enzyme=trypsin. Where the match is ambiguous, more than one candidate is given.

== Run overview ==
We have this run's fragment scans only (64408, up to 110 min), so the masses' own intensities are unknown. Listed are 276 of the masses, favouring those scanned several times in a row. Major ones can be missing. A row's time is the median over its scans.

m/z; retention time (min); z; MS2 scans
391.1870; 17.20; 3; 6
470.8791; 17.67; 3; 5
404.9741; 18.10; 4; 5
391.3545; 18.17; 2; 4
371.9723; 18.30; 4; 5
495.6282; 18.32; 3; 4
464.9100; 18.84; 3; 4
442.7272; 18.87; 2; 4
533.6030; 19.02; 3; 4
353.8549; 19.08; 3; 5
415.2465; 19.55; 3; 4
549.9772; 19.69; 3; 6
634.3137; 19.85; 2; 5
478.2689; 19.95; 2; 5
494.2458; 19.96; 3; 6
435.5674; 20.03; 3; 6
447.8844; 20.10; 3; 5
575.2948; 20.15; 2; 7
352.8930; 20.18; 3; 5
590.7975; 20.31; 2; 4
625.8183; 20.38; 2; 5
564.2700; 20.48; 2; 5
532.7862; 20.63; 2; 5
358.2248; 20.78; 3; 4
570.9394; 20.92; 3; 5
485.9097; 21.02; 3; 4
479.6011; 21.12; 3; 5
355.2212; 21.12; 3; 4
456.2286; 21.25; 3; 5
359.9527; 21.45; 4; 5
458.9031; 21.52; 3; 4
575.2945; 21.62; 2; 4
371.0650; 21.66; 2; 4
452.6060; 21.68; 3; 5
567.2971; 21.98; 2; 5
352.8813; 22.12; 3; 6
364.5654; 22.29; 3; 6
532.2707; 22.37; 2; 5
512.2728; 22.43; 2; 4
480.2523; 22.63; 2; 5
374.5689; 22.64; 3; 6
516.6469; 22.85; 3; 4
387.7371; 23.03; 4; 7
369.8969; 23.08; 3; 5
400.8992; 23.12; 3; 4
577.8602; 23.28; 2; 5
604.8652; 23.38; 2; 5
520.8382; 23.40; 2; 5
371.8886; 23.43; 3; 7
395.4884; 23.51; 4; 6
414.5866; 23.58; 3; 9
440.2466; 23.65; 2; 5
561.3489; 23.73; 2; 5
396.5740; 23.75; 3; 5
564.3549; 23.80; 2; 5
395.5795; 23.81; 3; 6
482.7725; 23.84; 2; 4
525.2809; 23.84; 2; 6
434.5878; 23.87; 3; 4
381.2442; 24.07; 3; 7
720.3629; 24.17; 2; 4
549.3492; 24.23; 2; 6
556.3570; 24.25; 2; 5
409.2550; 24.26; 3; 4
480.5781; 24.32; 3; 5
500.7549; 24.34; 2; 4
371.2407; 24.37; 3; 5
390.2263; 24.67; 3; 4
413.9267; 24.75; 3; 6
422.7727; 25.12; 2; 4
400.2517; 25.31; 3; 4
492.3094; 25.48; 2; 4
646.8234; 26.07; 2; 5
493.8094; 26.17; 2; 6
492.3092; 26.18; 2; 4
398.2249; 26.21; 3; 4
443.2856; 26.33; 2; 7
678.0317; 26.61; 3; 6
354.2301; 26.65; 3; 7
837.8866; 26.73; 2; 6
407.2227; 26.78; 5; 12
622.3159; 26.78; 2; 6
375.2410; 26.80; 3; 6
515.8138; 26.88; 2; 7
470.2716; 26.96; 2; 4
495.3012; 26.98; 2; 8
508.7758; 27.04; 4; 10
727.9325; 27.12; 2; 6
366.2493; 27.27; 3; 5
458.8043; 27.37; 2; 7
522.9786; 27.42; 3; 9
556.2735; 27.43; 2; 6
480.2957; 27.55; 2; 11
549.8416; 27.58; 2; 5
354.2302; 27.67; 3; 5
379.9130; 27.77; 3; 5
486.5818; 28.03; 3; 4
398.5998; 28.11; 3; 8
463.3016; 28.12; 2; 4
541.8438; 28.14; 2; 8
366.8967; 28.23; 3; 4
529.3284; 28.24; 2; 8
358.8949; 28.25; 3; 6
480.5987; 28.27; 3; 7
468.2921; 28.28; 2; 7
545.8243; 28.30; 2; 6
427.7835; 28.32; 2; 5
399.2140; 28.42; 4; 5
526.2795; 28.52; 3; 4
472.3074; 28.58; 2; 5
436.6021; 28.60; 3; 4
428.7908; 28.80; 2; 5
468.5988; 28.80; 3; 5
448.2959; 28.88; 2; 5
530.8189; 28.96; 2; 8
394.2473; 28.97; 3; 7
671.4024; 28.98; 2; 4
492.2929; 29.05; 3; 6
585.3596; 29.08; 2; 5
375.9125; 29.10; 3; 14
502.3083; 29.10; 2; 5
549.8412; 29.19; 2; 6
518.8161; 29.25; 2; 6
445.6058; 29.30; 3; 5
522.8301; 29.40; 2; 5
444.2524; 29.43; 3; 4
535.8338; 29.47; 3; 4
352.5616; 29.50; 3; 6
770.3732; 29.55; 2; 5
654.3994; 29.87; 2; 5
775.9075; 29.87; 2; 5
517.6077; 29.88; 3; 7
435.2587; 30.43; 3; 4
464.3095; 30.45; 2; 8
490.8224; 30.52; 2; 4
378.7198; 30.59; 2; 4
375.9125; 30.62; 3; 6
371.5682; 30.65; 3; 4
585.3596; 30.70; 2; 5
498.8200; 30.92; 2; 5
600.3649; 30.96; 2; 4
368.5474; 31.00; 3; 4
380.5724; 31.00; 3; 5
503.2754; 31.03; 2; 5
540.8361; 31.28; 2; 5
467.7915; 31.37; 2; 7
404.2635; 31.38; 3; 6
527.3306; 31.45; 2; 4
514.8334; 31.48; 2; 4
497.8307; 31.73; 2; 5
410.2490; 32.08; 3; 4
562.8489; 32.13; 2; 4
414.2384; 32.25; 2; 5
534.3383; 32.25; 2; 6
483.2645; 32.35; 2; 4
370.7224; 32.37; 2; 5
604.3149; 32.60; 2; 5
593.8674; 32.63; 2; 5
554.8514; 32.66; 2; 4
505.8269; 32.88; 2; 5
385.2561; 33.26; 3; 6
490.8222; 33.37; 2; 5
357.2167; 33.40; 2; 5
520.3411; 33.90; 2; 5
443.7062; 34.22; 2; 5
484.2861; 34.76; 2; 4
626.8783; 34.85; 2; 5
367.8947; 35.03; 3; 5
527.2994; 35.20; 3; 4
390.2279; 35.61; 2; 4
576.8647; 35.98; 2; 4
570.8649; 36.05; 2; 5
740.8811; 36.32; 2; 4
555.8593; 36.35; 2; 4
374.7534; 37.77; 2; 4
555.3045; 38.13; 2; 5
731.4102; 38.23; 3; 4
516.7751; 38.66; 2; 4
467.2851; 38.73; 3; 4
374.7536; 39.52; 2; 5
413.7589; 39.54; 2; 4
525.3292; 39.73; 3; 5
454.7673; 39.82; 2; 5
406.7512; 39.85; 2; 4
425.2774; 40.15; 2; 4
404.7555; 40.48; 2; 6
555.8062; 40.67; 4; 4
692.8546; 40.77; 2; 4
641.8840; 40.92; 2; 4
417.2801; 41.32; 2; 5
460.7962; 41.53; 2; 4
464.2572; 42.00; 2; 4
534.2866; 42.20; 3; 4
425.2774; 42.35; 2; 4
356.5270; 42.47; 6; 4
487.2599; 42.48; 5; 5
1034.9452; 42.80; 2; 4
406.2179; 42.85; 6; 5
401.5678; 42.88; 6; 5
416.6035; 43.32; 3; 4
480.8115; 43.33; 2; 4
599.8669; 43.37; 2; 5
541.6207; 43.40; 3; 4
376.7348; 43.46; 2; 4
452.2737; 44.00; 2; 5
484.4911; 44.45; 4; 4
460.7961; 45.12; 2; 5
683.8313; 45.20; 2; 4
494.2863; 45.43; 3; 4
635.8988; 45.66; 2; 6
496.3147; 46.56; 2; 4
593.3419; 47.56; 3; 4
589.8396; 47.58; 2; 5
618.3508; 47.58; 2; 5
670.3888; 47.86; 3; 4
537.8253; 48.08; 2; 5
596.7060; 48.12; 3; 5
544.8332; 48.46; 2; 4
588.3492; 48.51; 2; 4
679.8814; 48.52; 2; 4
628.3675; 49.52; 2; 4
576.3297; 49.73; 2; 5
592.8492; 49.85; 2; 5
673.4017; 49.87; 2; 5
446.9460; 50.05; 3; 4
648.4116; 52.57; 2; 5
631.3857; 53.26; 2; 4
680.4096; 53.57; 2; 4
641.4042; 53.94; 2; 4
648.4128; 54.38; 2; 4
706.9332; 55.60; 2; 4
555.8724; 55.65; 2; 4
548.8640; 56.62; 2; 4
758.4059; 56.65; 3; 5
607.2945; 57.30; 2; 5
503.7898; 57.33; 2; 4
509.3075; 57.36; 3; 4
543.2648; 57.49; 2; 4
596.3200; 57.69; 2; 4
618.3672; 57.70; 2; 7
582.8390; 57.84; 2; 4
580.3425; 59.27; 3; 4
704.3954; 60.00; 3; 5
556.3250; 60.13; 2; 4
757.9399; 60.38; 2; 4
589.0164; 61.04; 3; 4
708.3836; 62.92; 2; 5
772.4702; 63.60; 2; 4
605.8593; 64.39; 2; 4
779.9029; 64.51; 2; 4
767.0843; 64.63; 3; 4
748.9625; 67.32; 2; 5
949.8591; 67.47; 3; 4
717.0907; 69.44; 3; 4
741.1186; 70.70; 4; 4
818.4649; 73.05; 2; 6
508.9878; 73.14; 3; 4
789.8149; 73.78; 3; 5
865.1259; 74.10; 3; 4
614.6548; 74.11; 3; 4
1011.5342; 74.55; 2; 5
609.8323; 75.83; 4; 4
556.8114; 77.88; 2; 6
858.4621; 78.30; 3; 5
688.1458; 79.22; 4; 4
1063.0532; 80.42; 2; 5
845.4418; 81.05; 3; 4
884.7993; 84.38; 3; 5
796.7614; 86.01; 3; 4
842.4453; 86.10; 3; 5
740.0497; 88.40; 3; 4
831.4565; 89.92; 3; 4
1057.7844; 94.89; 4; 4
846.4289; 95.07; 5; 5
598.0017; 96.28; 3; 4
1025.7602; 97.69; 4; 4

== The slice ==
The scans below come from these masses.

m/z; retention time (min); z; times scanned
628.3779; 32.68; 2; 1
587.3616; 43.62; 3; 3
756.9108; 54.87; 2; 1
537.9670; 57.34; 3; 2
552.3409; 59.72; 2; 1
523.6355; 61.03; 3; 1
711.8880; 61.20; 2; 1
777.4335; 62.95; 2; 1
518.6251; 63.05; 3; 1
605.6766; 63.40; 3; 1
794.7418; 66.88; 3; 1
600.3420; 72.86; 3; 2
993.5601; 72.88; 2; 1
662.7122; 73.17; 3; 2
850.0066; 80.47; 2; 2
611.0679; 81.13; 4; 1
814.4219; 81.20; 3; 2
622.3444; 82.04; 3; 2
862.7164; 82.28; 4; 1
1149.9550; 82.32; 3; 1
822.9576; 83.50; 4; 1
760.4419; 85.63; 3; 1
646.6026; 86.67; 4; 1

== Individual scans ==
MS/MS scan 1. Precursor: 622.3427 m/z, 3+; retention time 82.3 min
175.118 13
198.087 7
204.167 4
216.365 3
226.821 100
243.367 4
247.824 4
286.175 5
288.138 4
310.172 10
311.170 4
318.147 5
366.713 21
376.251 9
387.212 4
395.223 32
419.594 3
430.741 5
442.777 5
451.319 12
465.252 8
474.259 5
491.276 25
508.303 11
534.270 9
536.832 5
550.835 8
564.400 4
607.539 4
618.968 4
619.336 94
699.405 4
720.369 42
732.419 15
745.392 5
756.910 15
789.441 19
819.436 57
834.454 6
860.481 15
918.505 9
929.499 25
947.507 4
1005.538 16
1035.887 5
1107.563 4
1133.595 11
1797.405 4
Ion assignments: 175.12 y1 +R | 534.27 y4 +MVE | 720.37 y6 +VS | 819.44 y7 +V | 918.51 y8 +V | 1005.54 y9 +S | 1133.60 y11 +GA | 745.39 y14++ +DQL | 376.25 b1 +(tmtpro)-A | 491.28 b2 +D | 619.34 b3 +Q | 732.42 b4 +L | 789.44 b5 +G | 860.48 b6 +A | 947.51 b7 +S | 929.50 b7-H2O | 286.18 int(SVV) | 318.15 int(VSM)
Peptide: (tmtpro)-ADQLGASVVVSMVER
Probability: 99%

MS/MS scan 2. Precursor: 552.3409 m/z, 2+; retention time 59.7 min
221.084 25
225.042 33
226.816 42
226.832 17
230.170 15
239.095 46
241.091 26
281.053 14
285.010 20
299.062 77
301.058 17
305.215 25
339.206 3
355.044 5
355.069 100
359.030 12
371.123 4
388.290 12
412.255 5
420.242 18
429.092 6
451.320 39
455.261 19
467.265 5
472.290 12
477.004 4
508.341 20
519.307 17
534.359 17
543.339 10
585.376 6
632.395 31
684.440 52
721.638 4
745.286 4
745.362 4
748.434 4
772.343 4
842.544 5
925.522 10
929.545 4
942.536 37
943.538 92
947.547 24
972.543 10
Ion assignments: 472.29 y4 | 585.38 y5 +L | 684.44 y6 +V | 420.24 b1 +(tmtpro)-D | 519.31 b2 +V | 632.40 b3 +L | 842.54 b5 +PL | 929.55 b6 +S | 455.26 y4-NH3 | 543.34 precursor-H2O++ | 305.22 intact tag
Peptide: (tmtpro)-DVLPLSR
Probability: 99%

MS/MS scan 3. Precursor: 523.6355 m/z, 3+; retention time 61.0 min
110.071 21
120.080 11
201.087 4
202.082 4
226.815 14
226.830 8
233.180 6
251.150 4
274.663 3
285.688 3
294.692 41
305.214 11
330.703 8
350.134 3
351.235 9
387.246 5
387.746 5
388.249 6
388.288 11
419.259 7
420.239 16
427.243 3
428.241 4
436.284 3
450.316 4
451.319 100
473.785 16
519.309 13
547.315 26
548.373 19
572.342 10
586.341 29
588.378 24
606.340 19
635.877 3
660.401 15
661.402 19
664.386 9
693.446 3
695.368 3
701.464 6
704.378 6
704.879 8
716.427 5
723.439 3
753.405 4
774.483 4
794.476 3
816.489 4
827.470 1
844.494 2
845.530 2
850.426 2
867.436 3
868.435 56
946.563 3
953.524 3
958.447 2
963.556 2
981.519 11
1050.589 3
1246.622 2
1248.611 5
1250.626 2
Ion assignments: 451.32 y1 +K(tmtpro) | 588.38 y2 +H | 294.69 y2++ | 701.46 y3 +L | 351.24 y3++ | 816.49 y4 +D | 963.56 y5 +F | 1050.59 y6 +S | 420.24 b1 +(tmtpro)-D | 519.31 b2 +V | 606.34 b3 +S | 753.41 b4 +F | 868.44 b5 +D | 981.52 b6 +L | 850.43 b5-H2O | 953.52 a6 | 251.15 int(LH) | 350.13 int(SFD) | 110.07 imm(H) | 120.08 imm(F) | 305.21 intact tag
Peptide: (tmtpro)-DVSFDLHK(tmtpro)
Probability: 99%

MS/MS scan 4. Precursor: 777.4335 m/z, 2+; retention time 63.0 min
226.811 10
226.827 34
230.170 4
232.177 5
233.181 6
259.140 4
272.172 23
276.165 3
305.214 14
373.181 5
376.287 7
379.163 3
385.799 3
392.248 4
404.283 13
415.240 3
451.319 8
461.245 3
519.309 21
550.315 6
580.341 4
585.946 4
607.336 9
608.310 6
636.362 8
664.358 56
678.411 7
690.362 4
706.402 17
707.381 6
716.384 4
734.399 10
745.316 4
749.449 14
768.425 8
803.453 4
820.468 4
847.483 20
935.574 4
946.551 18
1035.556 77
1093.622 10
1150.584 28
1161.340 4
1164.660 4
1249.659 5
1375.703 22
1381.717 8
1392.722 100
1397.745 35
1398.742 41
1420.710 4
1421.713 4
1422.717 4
Ion assignments: 276.17 y2 +TR | 461.25 y4 +AN | 608.31 y5 +F | 707.38 y6 +V | 820.47 y7 +I | 1035.56 y10 +GGT | 1150.58 y11 +D | 404.28 b1 +(tmtpro)-V | 519.31 b2 +D | 734.40 b5 +GGT | 847.48 b6 +I | 946.55 b7 +V | 1093.62 b8 +F | 1164.66 b9 +A | 259.14 y2-NH3 | 373.18 y3-NH3 | 690.36 y6-NH3 | 716.38 b5-H2O | 376.29 a1 | 706.40 a5 | 768.43 precursor-H2O++ | 305.21 intact tag
Peptide: (tmtpro)-VDGGTIVFANTR
Probability: 99%

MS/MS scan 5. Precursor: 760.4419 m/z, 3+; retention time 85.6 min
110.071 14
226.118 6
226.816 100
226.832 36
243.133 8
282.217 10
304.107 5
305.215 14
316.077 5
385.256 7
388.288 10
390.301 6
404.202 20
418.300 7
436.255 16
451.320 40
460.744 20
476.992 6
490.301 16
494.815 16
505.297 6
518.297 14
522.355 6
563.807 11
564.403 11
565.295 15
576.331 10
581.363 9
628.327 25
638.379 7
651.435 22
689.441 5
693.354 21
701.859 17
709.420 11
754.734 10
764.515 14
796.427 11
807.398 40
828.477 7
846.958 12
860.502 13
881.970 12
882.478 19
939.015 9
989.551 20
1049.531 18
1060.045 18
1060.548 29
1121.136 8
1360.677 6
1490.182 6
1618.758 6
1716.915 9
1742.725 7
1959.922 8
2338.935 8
Ion assignments: 451.32 y1 +K(tmtpro) | 564.40 y2 +L | 651.44 y3 +S | 764.52 y4 +L | 505.30 b2 +(tmtpro)-EA | 860.50 b5 +ILE | 989.55 b6 +E | 563.81 b7++ +H | 628.33 b8++ +E | 701.86 b9++ +F | 110.07 imm(H) | 305.22 intact tag
Peptide: (tmtpro)-EAILEEHEFLLSLK(tmtpro)
Probability: 99%

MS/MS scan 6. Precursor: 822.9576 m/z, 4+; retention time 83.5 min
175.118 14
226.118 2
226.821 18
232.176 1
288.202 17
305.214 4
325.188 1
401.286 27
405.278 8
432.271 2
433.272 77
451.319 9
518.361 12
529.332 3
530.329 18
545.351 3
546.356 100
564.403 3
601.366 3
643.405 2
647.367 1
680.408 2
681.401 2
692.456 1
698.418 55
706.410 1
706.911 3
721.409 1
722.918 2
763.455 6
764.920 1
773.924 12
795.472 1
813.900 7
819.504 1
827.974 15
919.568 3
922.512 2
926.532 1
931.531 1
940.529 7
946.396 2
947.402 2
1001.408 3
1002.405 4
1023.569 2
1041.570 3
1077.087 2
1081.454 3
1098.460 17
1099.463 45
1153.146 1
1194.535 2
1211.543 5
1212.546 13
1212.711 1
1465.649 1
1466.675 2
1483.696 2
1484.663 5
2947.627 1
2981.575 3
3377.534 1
Ion assignments: 451.32 y1 +K(tmtpro) | 564.40 y2 +L | 692.46 y3 +Q | 922.51 y5 +DD | 1023.57 y6 +T | 546.36 b2 +(tmtpro)-IQ | 643.41 b3 +P | 706.91 b10++ | 763.46 b11++ +L | 827.97 b12++ +E | 940.53 b14++ +PQ | 1041.57 b16++ +MA | 1077.09 b17++ +A | 529.33 b2-NH3 | 931.53 b14-H2O++ | 518.36 a2 | 305.21 intact tag
Peptide: (tmtpro)-IQPTVDRINALEPQMAALTDDQLK(tmtpro)
Probability: 98%

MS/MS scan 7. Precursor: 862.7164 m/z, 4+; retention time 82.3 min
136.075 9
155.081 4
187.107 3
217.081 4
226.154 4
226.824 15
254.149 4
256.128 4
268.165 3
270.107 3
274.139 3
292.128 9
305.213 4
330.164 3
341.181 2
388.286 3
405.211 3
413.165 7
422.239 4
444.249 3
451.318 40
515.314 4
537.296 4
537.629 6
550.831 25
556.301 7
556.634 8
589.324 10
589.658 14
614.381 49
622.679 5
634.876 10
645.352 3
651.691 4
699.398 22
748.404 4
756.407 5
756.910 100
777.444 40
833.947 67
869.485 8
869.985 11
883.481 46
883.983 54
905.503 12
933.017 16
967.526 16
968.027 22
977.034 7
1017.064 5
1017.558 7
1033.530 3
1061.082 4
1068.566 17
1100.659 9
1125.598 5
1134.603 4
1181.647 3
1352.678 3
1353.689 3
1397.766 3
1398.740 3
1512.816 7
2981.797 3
Ion assignments: 451.32 y1 +K(tmtpro) | 614.38 y2 +Y | 777.44 y3 +Y | 905.50 y4 +Q | 1068.57 y5 +Y | 1181.65 y6 +I | 515.31 b3++ +(tmtpro)-K(tmtpro)EY | 1100.66 b4 +A | 550.83 b4++ | 634.88 b6++ +PA | 699.40 b7++ +E | 1512.82 b8 +D | 756.91 b8++ | 833.95 b10++ +PG | 883.48 b11++ +V | 933.02 b12++ +V | 748.40 b8-NH3++ | 967.53 b13-H2O++ | 968.03 b13-NH3++ | 1017.06 b14-H2O++ | 1017.56 b14-NH3++ | 1125.60 b16-NH3++ | 155.08 int(PG) | 187.11 int(VS) | 217.08 int(SE) | 254.15 int(PGV) | 256.13 int(SVS-H2O) | 270.11 int(DPG) | 274.14 int(SVS) | 292.13 int(YQ) | 330.16 int(SEI) | 405.21 int(IYQ) | 413.17 int(PAED) | 136.08 imm(Y) | 305.21 intact tag | 883.98 b11++ iso1
Peptide: (tmtpro)-K(tmtpro)EYAPAEDPGVVSVSEIYQYYK(tmtpro)
Probability: 99%

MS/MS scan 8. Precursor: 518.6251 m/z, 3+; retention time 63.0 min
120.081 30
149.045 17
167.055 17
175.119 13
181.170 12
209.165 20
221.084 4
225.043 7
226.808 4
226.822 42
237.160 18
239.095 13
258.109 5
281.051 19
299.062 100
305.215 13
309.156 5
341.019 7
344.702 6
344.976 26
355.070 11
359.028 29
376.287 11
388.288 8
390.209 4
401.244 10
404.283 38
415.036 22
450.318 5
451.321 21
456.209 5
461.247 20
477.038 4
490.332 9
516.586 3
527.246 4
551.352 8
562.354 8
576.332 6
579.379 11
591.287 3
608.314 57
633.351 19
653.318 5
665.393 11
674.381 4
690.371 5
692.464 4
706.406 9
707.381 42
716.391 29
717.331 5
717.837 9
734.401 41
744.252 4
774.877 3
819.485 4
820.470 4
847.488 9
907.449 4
Same neutral mass as scan 4, at another charge and at about the same time. Shared peaks include scan 4's b1, b5, b6, y4, y5, y6 and y7.
Ion assignments: 175.12 y1 +R | 390.21 y3 +NT | 461.25 y4 +A | 608.31 y5 +F | 707.38 y6 +V | 820.47 y7 +I | 404.28 b1 +(tmtpro)-V | 576.33 b3 +DG | 633.35 b4 +G | 734.40 b5 +T | 847.49 b6 +I | 591.29 y5-NH3 | 716.39 b5-H2O | 376.29 a1 | 706.41 a5 | 819.49 a6 | 120.08 imm(F) | 305.22 intact tag
Peptide: (tmtpro)-VDGGTIVFANTR
Probability: 99%

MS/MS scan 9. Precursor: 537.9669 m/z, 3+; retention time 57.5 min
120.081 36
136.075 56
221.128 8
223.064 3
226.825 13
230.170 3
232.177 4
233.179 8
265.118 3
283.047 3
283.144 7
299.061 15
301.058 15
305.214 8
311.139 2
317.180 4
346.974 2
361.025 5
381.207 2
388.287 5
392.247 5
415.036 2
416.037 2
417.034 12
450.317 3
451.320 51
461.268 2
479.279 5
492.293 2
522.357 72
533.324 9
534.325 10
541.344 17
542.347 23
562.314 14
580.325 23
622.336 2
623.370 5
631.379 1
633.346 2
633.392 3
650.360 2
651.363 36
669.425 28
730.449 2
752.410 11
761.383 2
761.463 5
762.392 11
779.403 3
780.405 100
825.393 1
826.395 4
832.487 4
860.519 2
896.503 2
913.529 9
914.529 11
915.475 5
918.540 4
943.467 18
Ion assignments: 451.32 y1 +K(tmtpro) | 522.36 y2 +A | 669.43 y3 +F | 832.49 y4 +Y | 392.25 b1 +(tmtpro)-S | 479.28 b2 +S | 580.33 b3 +T | 651.36 b4 +A | 780.41 b5 +E | 943.47 b6 +Y | 461.27 b2-H2O | 562.31 b3-H2O | 633.35 b4-H2O | 762.39 b5-H2O | 623.37 a4 | 752.41 a5 | 915.48 a6 | 283.14 int(YF-CO) | 311.14 int(YF) | 120.08 imm(F) | 136.08 imm(Y) | 305.21 intact tag
Peptide: (tmtpro)-SSTAEYFAK(tmtpro)
Probability: 99%

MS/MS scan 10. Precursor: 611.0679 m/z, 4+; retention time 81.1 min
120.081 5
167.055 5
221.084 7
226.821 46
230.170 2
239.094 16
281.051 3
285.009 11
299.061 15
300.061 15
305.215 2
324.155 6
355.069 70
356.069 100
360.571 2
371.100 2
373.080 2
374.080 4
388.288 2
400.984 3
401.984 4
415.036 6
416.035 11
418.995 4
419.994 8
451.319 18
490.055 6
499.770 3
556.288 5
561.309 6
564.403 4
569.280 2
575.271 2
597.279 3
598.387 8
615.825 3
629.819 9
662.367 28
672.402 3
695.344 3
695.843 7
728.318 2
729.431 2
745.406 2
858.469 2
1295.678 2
Ion assignments: 451.32 y1 +K(tmtpro) | 598.39 y2 +F | 729.43 y3 +M | 858.47 y4 +E | 662.37 b3 +(tmtpro)-ELD | 556.29 b7++ | 629.82 b8++ +F | 695.34 b9++ +M | 120.08 imm(F) | 305.22 intact tag
Peptide: (tmtpro)-ELDPHTNFMPPEMFK(tmtpro)
Probability: 99%

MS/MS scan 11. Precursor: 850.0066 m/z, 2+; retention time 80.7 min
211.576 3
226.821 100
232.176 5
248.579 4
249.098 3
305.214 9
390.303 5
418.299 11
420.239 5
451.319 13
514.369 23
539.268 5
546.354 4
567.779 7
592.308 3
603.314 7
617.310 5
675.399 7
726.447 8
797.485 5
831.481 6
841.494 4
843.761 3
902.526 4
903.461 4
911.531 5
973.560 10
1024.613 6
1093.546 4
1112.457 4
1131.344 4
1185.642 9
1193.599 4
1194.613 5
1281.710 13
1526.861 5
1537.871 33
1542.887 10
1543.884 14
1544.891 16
Ion assignments: 514.37 y4 | 726.45 y6 +PD | 797.49 y7 +A | 911.53 y8 +N | 1024.61 y9 +L | 1281.71 y11 +QE | 418.30 b1 +(tmtpro)-L | 546.35 b2 +Q | 675.40 b3 +E | 902.53 b5 +LN | 973.56 b6 +A | 1185.64 b8 +PD | 390.30 a1 | 841.49 precursor-NH3++ | 305.21 intact tag
Peptide: (tmtpro)-LQELNAPDIIIR
Probability: 99%

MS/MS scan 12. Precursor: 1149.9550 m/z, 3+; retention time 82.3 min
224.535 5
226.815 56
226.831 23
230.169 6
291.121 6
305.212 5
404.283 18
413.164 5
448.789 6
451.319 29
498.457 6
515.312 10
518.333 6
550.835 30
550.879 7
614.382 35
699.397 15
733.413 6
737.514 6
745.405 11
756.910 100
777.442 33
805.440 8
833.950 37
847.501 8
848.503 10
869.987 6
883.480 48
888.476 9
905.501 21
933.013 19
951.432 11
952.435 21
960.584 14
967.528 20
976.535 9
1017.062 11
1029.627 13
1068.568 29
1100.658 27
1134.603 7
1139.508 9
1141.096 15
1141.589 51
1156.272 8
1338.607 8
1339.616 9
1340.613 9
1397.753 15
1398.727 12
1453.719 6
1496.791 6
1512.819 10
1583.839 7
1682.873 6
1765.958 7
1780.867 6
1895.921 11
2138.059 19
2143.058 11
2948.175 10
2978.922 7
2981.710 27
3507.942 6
The same neutral mass as scan 7, at another charge and at about the same time. Shared peaks include that scan's b10++, b11++, b12++, y1, y2, y3, y4 and y5.
Ion assignments: 451.32 y1 +K(tmtpro) | 614.38 y2 +Y | 777.44 y3 +Y | 905.50 y4 +Q | 1068.57 y5 +Y | 1496.79 y9 | 1583.84 y10 +S | 1682.87 y11 +V | 737.51 b1 +(tmtpro)-K(tmtpro) | 1029.63 b3 +EY | 515.31 b3++ | 1100.66 b4 +A | 550.84 b4++ | 699.40 b7++ +PAE | 1512.82 b8 +D | 756.91 b8++ | 805.44 b9++ +P | 833.95 b10++ +G | 1765.96 b11 +V | 883.48 b11++ | 933.01 b12++ +V | 976.54 b13++ +S | 888.48 y4-NH3 | 967.53 b13-H2O++ | 1017.06 b14-H2O++ | 413.16 int(PAED) | 305.21 intact tag
Peptide: (tmtpro)-K(tmtpro)EYAPAEDPGVVSVSEIYQYYK(tmtpro)
Probability: 99%

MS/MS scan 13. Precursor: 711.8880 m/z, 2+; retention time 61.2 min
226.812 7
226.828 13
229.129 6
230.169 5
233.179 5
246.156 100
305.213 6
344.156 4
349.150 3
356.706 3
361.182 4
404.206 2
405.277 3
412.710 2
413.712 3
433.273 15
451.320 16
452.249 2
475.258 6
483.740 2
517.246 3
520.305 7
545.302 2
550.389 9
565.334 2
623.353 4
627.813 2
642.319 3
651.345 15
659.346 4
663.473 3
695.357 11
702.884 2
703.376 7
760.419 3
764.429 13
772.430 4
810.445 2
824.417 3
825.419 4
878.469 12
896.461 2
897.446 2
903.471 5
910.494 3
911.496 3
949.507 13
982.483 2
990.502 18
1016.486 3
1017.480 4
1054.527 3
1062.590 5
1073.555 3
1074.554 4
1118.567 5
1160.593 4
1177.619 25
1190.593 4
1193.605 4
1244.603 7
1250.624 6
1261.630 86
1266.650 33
Ion assignments: 246.16 y2 +AR | 361.18 y3 +D | 545.30 y5 +AI | 659.35 y6 +N | 772.43 y7 +L | 903.47 y8 +M | 990.50 y9 +S | 433.27 b1 +(tmtpro)-Q | 520.31 b2 +S | 651.35 b3 +M | 764.43 b4 +L | 878.47 b5 +N | 949.51 b6 +A | 1062.59 b7 +I | 1177.62 b8 +D | 229.13 y2-NH3 | 344.16 y3-NH3 | 642.32 y6-NH3 | 1160.59 b8-NH3 | 405.28 a1 | 623.35 a3 | 702.88 precursor-H2O++ | 703.38 precursor-NH3++ | 305.21 intact tag
Peptide: (tmtpro)-QSMLNAIDAR
Probability: 99%

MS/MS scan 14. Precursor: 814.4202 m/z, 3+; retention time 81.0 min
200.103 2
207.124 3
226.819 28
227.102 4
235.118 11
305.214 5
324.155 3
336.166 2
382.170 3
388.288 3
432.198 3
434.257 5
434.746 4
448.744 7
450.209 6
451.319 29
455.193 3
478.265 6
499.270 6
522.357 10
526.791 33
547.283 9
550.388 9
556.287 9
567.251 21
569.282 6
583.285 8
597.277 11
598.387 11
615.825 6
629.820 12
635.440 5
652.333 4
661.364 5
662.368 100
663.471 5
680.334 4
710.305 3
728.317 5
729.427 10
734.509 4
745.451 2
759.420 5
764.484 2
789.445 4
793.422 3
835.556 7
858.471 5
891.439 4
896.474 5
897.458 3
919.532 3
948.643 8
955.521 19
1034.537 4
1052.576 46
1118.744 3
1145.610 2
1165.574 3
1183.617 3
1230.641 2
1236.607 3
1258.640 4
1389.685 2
Same neutral mass as scan 10, at another charge and at about the same time. Shared peaks include scan 10's b3, b7++, b8++, y1, y2, y3 and y4.
Ion assignments: 451.32 y1 +K(tmtpro) | 598.39 y2 +F | 729.43 y3 +M | 858.47 y4 +E | 955.52 y5 +P | 478.27 y5++ | 1052.58 y6 +P | 526.79 y6++ | 1183.62 y7 +M | 434.26 b1 +(tmtpro)-E | 662.37 b3 +LD | 759.42 b4 +P | 896.47 b5 +H | 448.74 b5++ | 499.27 b6++ +T | 556.29 b7++ +N | 1258.64 b8 +F | 629.82 b8++ | 1389.69 b9 +M | 547.28 b7-H2O++ | 1230.64 a8 | 207.12 int(PH-CO) | 227.10 int(PE) | 235.12 int(PH) | 324.16 int(PPE) | 336.17 int(PHT) | 450.21 int(PHTN) | 455.19 int(MPPE) | 597.28 int(PHTNF) | 728.32 int(PHTNFM) | 305.21 intact tag
Peptide: (tmtpro)-ELDPHTNFMPPEMFK(tmtpro)
Probability: 99%

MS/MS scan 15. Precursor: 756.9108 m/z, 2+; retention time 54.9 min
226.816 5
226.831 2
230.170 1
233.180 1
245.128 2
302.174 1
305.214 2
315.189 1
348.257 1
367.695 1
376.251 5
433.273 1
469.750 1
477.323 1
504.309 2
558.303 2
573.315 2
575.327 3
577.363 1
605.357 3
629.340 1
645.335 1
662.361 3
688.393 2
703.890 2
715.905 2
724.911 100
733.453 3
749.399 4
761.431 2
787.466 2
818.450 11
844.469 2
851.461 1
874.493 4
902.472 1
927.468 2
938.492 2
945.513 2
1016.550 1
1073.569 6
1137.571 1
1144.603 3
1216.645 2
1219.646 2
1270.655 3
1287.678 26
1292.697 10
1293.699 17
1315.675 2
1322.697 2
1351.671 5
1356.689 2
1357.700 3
Ion assignments: 575.33 y5 | 662.36 y6 +S | 761.43 y7 +V | 1137.57 y11 | 376.25 b1 +(tmtpro)-A | 433.27 b2 +G | 504.31 b3 +A | 605.36 b4 +T | 851.46 b6 +M(ox)V | 938.49 b7 +S | 558.30 y5-NH3 | 645.34 y6-NH3 | 844.47 y8-CH4SO | 945.51 y9-CH4SO | 1016.55 y10-CH4SO | 1073.57 y11-CH4SO | 688.39 b5-CH4SO | 787.47 b6-CH4SO | 874.49 b7-CH4SO | 348.26 a1 | 577.36 a4 | 724.91 precursor-CH4SO++ | 305.21 intact tag
Peptide: (tmtpro)-AGATM(ox)VSPFVGR
Probability: 90%

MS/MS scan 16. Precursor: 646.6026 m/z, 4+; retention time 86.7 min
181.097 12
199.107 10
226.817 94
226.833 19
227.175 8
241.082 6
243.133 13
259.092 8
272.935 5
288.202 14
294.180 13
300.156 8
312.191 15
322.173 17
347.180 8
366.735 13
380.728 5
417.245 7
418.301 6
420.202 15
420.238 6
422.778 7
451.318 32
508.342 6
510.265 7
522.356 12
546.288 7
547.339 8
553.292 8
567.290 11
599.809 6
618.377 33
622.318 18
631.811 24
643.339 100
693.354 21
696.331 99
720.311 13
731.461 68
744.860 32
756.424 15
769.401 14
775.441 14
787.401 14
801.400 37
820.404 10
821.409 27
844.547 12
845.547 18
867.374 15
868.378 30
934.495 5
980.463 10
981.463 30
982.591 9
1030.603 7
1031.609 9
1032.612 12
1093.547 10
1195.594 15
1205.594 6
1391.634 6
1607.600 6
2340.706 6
Ion assignments: 288.20 y2 +LR | 417.25 y3 +E | 546.29 y4 +E | 643.34 y5 +P | 322.17 y5++ | 756.42 y6 +I | 982.59 y8 +LL | 775.44 b4 | 510.27 b6++ +PM(ox) | 567.29 b7++ +N | 631.81 b8++ +E | 696.33 b9++ +E | 744.86 b10++ +P | 801.40 b11++ +L
Peptide: (tmtpro)-VFHSPM(ox)NEEPLLLIPEELR
Probability: 99%

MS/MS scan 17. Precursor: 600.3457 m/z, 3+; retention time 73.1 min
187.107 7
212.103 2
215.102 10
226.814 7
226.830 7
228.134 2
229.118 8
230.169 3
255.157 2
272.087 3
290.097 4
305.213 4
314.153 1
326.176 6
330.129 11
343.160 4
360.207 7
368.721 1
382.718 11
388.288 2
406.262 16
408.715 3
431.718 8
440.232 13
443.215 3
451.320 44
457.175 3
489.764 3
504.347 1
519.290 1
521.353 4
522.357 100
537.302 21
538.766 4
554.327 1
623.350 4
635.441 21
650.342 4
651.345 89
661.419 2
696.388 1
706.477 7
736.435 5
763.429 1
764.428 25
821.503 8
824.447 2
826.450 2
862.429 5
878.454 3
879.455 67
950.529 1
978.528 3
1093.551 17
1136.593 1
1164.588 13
Ion assignments: 451.32 y1 +K(tmtpro) | 522.36 y2 +A | 635.44 y3 +I | 706.48 y4 +A | 821.50 y5 +D | 406.26 b1 +(tmtpro)-T | 537.30 b2 +M | 651.35 b3 +N | 764.43 b4 +I | 879.46 b5 +D | 978.53 b6 +V | 1093.55 b7 +D | 1164.59 b8 +A | 504.35 y2-H2O | 519.29 b2-H2O | 862.43 b5-NH3 | 623.35 a3 | 736.44 a4 | 950.53 a6 | 1136.59 a8 | 187.11 int(DV-CO) | 215.10 int(DV) | 228.13 int(NI) | 229.12 int(ID) | 330.13 int(DVD) | 343.16 int(NID) | 443.22 int(IDVD) | 305.21 intact tag
Peptide: (tmtpro)-TMNIDVDAIAK(tmtpro)
Probability: 99%

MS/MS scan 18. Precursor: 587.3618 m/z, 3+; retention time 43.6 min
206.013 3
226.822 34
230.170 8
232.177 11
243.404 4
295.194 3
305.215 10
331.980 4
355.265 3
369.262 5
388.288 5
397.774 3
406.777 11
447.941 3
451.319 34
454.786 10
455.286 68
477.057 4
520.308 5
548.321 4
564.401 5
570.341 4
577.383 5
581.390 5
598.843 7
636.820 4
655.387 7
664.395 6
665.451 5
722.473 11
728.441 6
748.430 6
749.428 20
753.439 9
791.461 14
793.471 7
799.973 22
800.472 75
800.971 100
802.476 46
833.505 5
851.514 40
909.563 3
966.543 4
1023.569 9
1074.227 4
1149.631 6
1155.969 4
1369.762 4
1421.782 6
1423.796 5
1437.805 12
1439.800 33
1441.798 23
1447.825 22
Ion assignments: 451.32 y1 +K(tmtpro) | 564.40 y2 +I | 665.45 y3 +T | 722.47 y4 +G | 851.51 y5 +E | 966.54 y6 +N(deam) | 1023.57 y7 +G | 369.26 b1++ +(tmtpro)-K(tmtpro) | 397.77 b2++ +G | 909.56 b3 +N(deam) | 455.29 b3++ | 548.32 b5++ +EG | 598.84 b6++ +T | 655.39 b7++ +I | 833.51 y5-H2O | 305.22 intact tag
Peptide: (tmtpro)-K(tmtpro)GN(deam)EGTIK(tmtpro)
Probability: 99%

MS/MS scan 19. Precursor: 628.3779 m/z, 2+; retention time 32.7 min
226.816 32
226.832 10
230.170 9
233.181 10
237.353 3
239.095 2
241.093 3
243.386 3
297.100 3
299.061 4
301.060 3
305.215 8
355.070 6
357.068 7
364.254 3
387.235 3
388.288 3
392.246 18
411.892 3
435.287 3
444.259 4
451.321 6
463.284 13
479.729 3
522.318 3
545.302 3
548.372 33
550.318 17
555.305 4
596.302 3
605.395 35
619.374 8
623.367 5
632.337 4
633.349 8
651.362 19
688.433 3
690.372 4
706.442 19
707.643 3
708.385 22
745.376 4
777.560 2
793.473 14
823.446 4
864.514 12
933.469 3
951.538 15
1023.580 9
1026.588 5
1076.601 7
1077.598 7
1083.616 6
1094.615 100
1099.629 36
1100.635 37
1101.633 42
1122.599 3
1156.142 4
Ion assignments: 451.32 y1 +K(tmtpro) | 548.37 y2 +P | 605.40 y3 +G | 706.44 y4 +T | 793.47 y5 +S | 864.51 y6 +A | 392.25 b1 +(tmtpro)-S | 463.28 b2 +A | 550.32 b3 +S | 651.36 b4 +T | 708.39 b5 +G | 688.43 y4-H2O | 633.35 b4-H2O | 690.37 b5-H2O | 364.25 a1 | 435.29 a2 | 522.32 a3 | 623.37 a4 | 619.37 precursor-H2O++ | 305.22 intact tag
Peptide: (tmtpro)-SASTGPK(tmtpro)
Probability: 99%

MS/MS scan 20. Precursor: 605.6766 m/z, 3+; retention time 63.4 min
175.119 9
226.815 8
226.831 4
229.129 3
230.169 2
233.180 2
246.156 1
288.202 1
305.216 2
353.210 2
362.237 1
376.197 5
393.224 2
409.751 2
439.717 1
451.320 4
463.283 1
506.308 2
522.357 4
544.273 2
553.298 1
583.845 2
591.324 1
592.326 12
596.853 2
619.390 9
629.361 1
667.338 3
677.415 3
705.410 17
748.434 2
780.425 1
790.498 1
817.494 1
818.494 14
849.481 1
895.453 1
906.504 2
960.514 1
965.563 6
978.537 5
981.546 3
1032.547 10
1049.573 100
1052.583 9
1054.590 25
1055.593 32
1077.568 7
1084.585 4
Against scan 17, the neutral mass is about 15.99 Da heavier. The peaks in common include that scan's y1 and y2. Shifted by that mass: that scan's b2 to 553.30, b3 to 667.34, b4 to 780.43, b5 to 895.45.
Ion assignments: 451.32 y1 +K(tmtpro) | 522.36 y2 +A | 553.30 b2 +(tmtpro)-TM(ox) | 667.34 b3 +N | 780.43 b4 +I | 895.45 b5 +D | 305.22 intact tag
Peptide: (tmtpro)-TM(ox)NIDVDAIAK(tmtpro)
Probability: 90%
Apparently also in the isolation window: (tmtpro)-GTEIIFAR, charge 2, m/z 605.86; its peaks: 175.12 y1 | 246.16 y2 | 393.22 y3 | 463.28 b2 | 506.31 y4 | 592.33 b3 | 619.39 y5 | 705.41 b4 | 748.43 y6 | 818.49 b5 | 849.48 y7 | 965.56 b6

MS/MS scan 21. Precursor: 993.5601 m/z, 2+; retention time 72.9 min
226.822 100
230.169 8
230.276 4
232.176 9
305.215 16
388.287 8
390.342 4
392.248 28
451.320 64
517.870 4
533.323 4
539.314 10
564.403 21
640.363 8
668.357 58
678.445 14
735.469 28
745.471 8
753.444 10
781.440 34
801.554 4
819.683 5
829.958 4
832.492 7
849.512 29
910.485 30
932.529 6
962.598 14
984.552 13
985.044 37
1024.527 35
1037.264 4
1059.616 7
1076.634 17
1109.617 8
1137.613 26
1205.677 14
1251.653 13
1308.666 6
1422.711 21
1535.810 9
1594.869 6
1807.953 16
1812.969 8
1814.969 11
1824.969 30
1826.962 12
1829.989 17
Ion assignments: 451.32 y1 +K(tmtpro) | 564.40 y2 +I | 678.45 y3 +N | 735.47 y4 +G | 849.51 y5 +N | 962.60 y6 +L | 1076.63 y7 +N | 1205.68 y8 +E | 1594.87 y11 +FEI | 392.25 b1 +(tmtpro)-S | 539.31 b2 +F | 668.36 b3 +E | 781.44 b4 +I | 910.49 b5 +E | 1024.53 b6 +N | 1137.61 b7 +L | 1251.65 b8 +N | 1308.67 b9 +G | 1422.71 b10 +N | 1535.81 b11 +I | 832.49 y5-NH3 | 1059.62 y7-NH3 | 640.36 a3 | 753.44 a4 | 1109.62 a7 | 984.55 precursor-H2O++ | 985.04 precursor-NH3++ | 305.22 intact tag
Peptide: (tmtpro)-SFEIENLNGNIK(tmtpro)
Probability: 99%

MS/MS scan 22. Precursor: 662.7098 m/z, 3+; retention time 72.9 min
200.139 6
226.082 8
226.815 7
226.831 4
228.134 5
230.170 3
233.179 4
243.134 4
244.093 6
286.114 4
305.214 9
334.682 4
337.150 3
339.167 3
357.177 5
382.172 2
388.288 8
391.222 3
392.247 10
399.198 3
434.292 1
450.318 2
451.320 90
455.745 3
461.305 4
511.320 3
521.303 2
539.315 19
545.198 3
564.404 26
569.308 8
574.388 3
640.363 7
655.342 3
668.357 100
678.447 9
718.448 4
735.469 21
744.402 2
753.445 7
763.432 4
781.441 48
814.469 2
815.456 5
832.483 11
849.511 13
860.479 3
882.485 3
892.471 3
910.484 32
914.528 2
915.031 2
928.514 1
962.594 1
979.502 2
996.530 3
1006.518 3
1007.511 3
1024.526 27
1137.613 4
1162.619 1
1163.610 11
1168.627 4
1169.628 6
Same neutral mass as scan 21, at another charge and at about the same time. Recurring here: that scan's b6, b7, y1, y2, y3, y4, y5 and y6.
Ion assignments: 451.32 y1 +K(tmtpro) | 564.40 y2 +I | 678.45 y3 +N | 735.47 y4 +G | 849.51 y5 +N | 962.59 y6 +L | 392.25 b1 +(tmtpro)-S | 539.32 b2 +F | 668.36 b3 +E | 781.44 b4 +I | 910.48 b5 +E | 1024.53 b6 +N | 1137.61 b7 +L | 434.29 y1-NH3 | 718.45 y4-NH3 | 832.48 y5-NH3 | 521.30 b2-H2O | 763.43 b4-H2O | 892.47 b5-H2O | 1006.52 b6-H2O | 511.32 a2 | 640.36 a3 | 753.45 a4 | 882.49 a5 | 996.53 a6 | 200.14 int(NL-CO) | 226.08 int(EN-H2O) | 228.13 int(NL) | 243.13 int(EI) | 244.09 int(EN) | 286.11 int(NGN) | 339.17 int(IEN-H2O) | 357.18 int(IEN) | 399.20 int(NLNG) | 305.21 intact tag
Peptide: (tmtpro)-SFEIENLNGNIK(tmtpro)
Probability: 99%

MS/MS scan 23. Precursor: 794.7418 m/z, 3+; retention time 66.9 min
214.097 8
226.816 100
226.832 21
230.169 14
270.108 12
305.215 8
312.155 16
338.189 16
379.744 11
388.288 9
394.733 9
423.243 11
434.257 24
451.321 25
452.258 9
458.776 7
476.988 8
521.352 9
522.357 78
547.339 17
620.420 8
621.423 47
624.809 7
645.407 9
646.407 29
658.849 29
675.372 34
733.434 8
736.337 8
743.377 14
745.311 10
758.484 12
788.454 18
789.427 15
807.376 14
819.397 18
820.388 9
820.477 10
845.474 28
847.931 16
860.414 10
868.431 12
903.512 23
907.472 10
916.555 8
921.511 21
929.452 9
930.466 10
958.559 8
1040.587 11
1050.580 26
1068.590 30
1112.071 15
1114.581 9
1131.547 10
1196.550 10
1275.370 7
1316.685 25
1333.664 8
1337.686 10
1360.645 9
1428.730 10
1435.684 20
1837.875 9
Ion assignments: 736.34 y6 | 807.38 y7 +A | 675.37 b4 | 788.45 b5 +I | 845.47 b6 +G | 958.56 b7 +I | 743.38 y7-CH4SO | 929.45 y8-CH4SO | 1131.55 y10-CH4SO | 1360.65 y13-CH4SO | 305.22 intact tag
Peptide: (tmtpro)-GQQGIGISAATTWAQM(ox)TNAR
Probability: 90%
Apparently also in the isolation window: (tmtpro)-EIVSSTFPGDMGTHVAK(tmtpro), charge 3, m/z 795.43; its peaks: 451.32 y1 | 522.36 y2 | 547.34 b2 | 621.42 y3 | 646.41 b3 | 733.43 b4 | 758.48 y4 | 916.56 y6 | 921.51 b6 | 1068.59 b7 | 1316.69 y10 | 1337.69 b10

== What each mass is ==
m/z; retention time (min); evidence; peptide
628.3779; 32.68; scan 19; (tmtpro)-SASTGPK(tmtpro)
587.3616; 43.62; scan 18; (tmtpro)-K(tmtpro)GN(deam)EGTIK(tmtpro)
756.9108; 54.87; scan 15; (tmtpro)-AGATM(ox)VSPFVGR
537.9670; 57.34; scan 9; (tmtpro)-SSTAEYFAK(tmtpro)
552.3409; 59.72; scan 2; (tmtpro)-DVLPLSR
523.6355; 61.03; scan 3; (tmtpro)-DVSFDLHK(tmtpro)
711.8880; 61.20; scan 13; (tmtpro)-QSMLNAIDAR
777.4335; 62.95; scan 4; (tmtpro)-VDGGTIVFANTR
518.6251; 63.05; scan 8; (tmtpro)-VDGGTIVFANTR
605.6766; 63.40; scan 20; (tmtpro)-TM(ox)NIDVDAIAK(tmtpro)
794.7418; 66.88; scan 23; (tmtpro)-GQQGIGISAATTWAQM(ox)TNAR
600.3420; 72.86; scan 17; (tmtpro)-TMNIDVDAIAK(tmtpro)
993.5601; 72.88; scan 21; (tmtpro)-SFEIENLNGNIK(tmtpro)
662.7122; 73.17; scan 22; (tmtpro)-SFEIENLNGNIK(tmtpro)
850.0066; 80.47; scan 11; (tmtpro)-LQELNAPDIIIR
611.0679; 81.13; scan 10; (tmtpro)-ELDPHTNFMPPEMFK(tmtpro)
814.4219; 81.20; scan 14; (tmtpro)-ELDPHTNFMPPEMFK(tmtpro)
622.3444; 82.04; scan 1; (tmtpro)-ADQLGASVVVSMVER
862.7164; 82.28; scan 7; (tmtpro)-K(tmtpro)EYAPAEDPGVVSVSEIYQYYK(tmtpro)
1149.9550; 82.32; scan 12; (tmtpro)-K(tmtpro)EYAPAEDPGVVSVSEIYQYYK(tmtpro)
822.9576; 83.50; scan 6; (tmtpro)-IQPTVDRINALEPQMAALTDDQLK(tmtpro)
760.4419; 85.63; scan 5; (tmtpro)-EAILEEHEFLLSLK(tmtpro)
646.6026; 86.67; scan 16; (tmtpro)-VFHSPM(ox)NEEPLLLIPEELR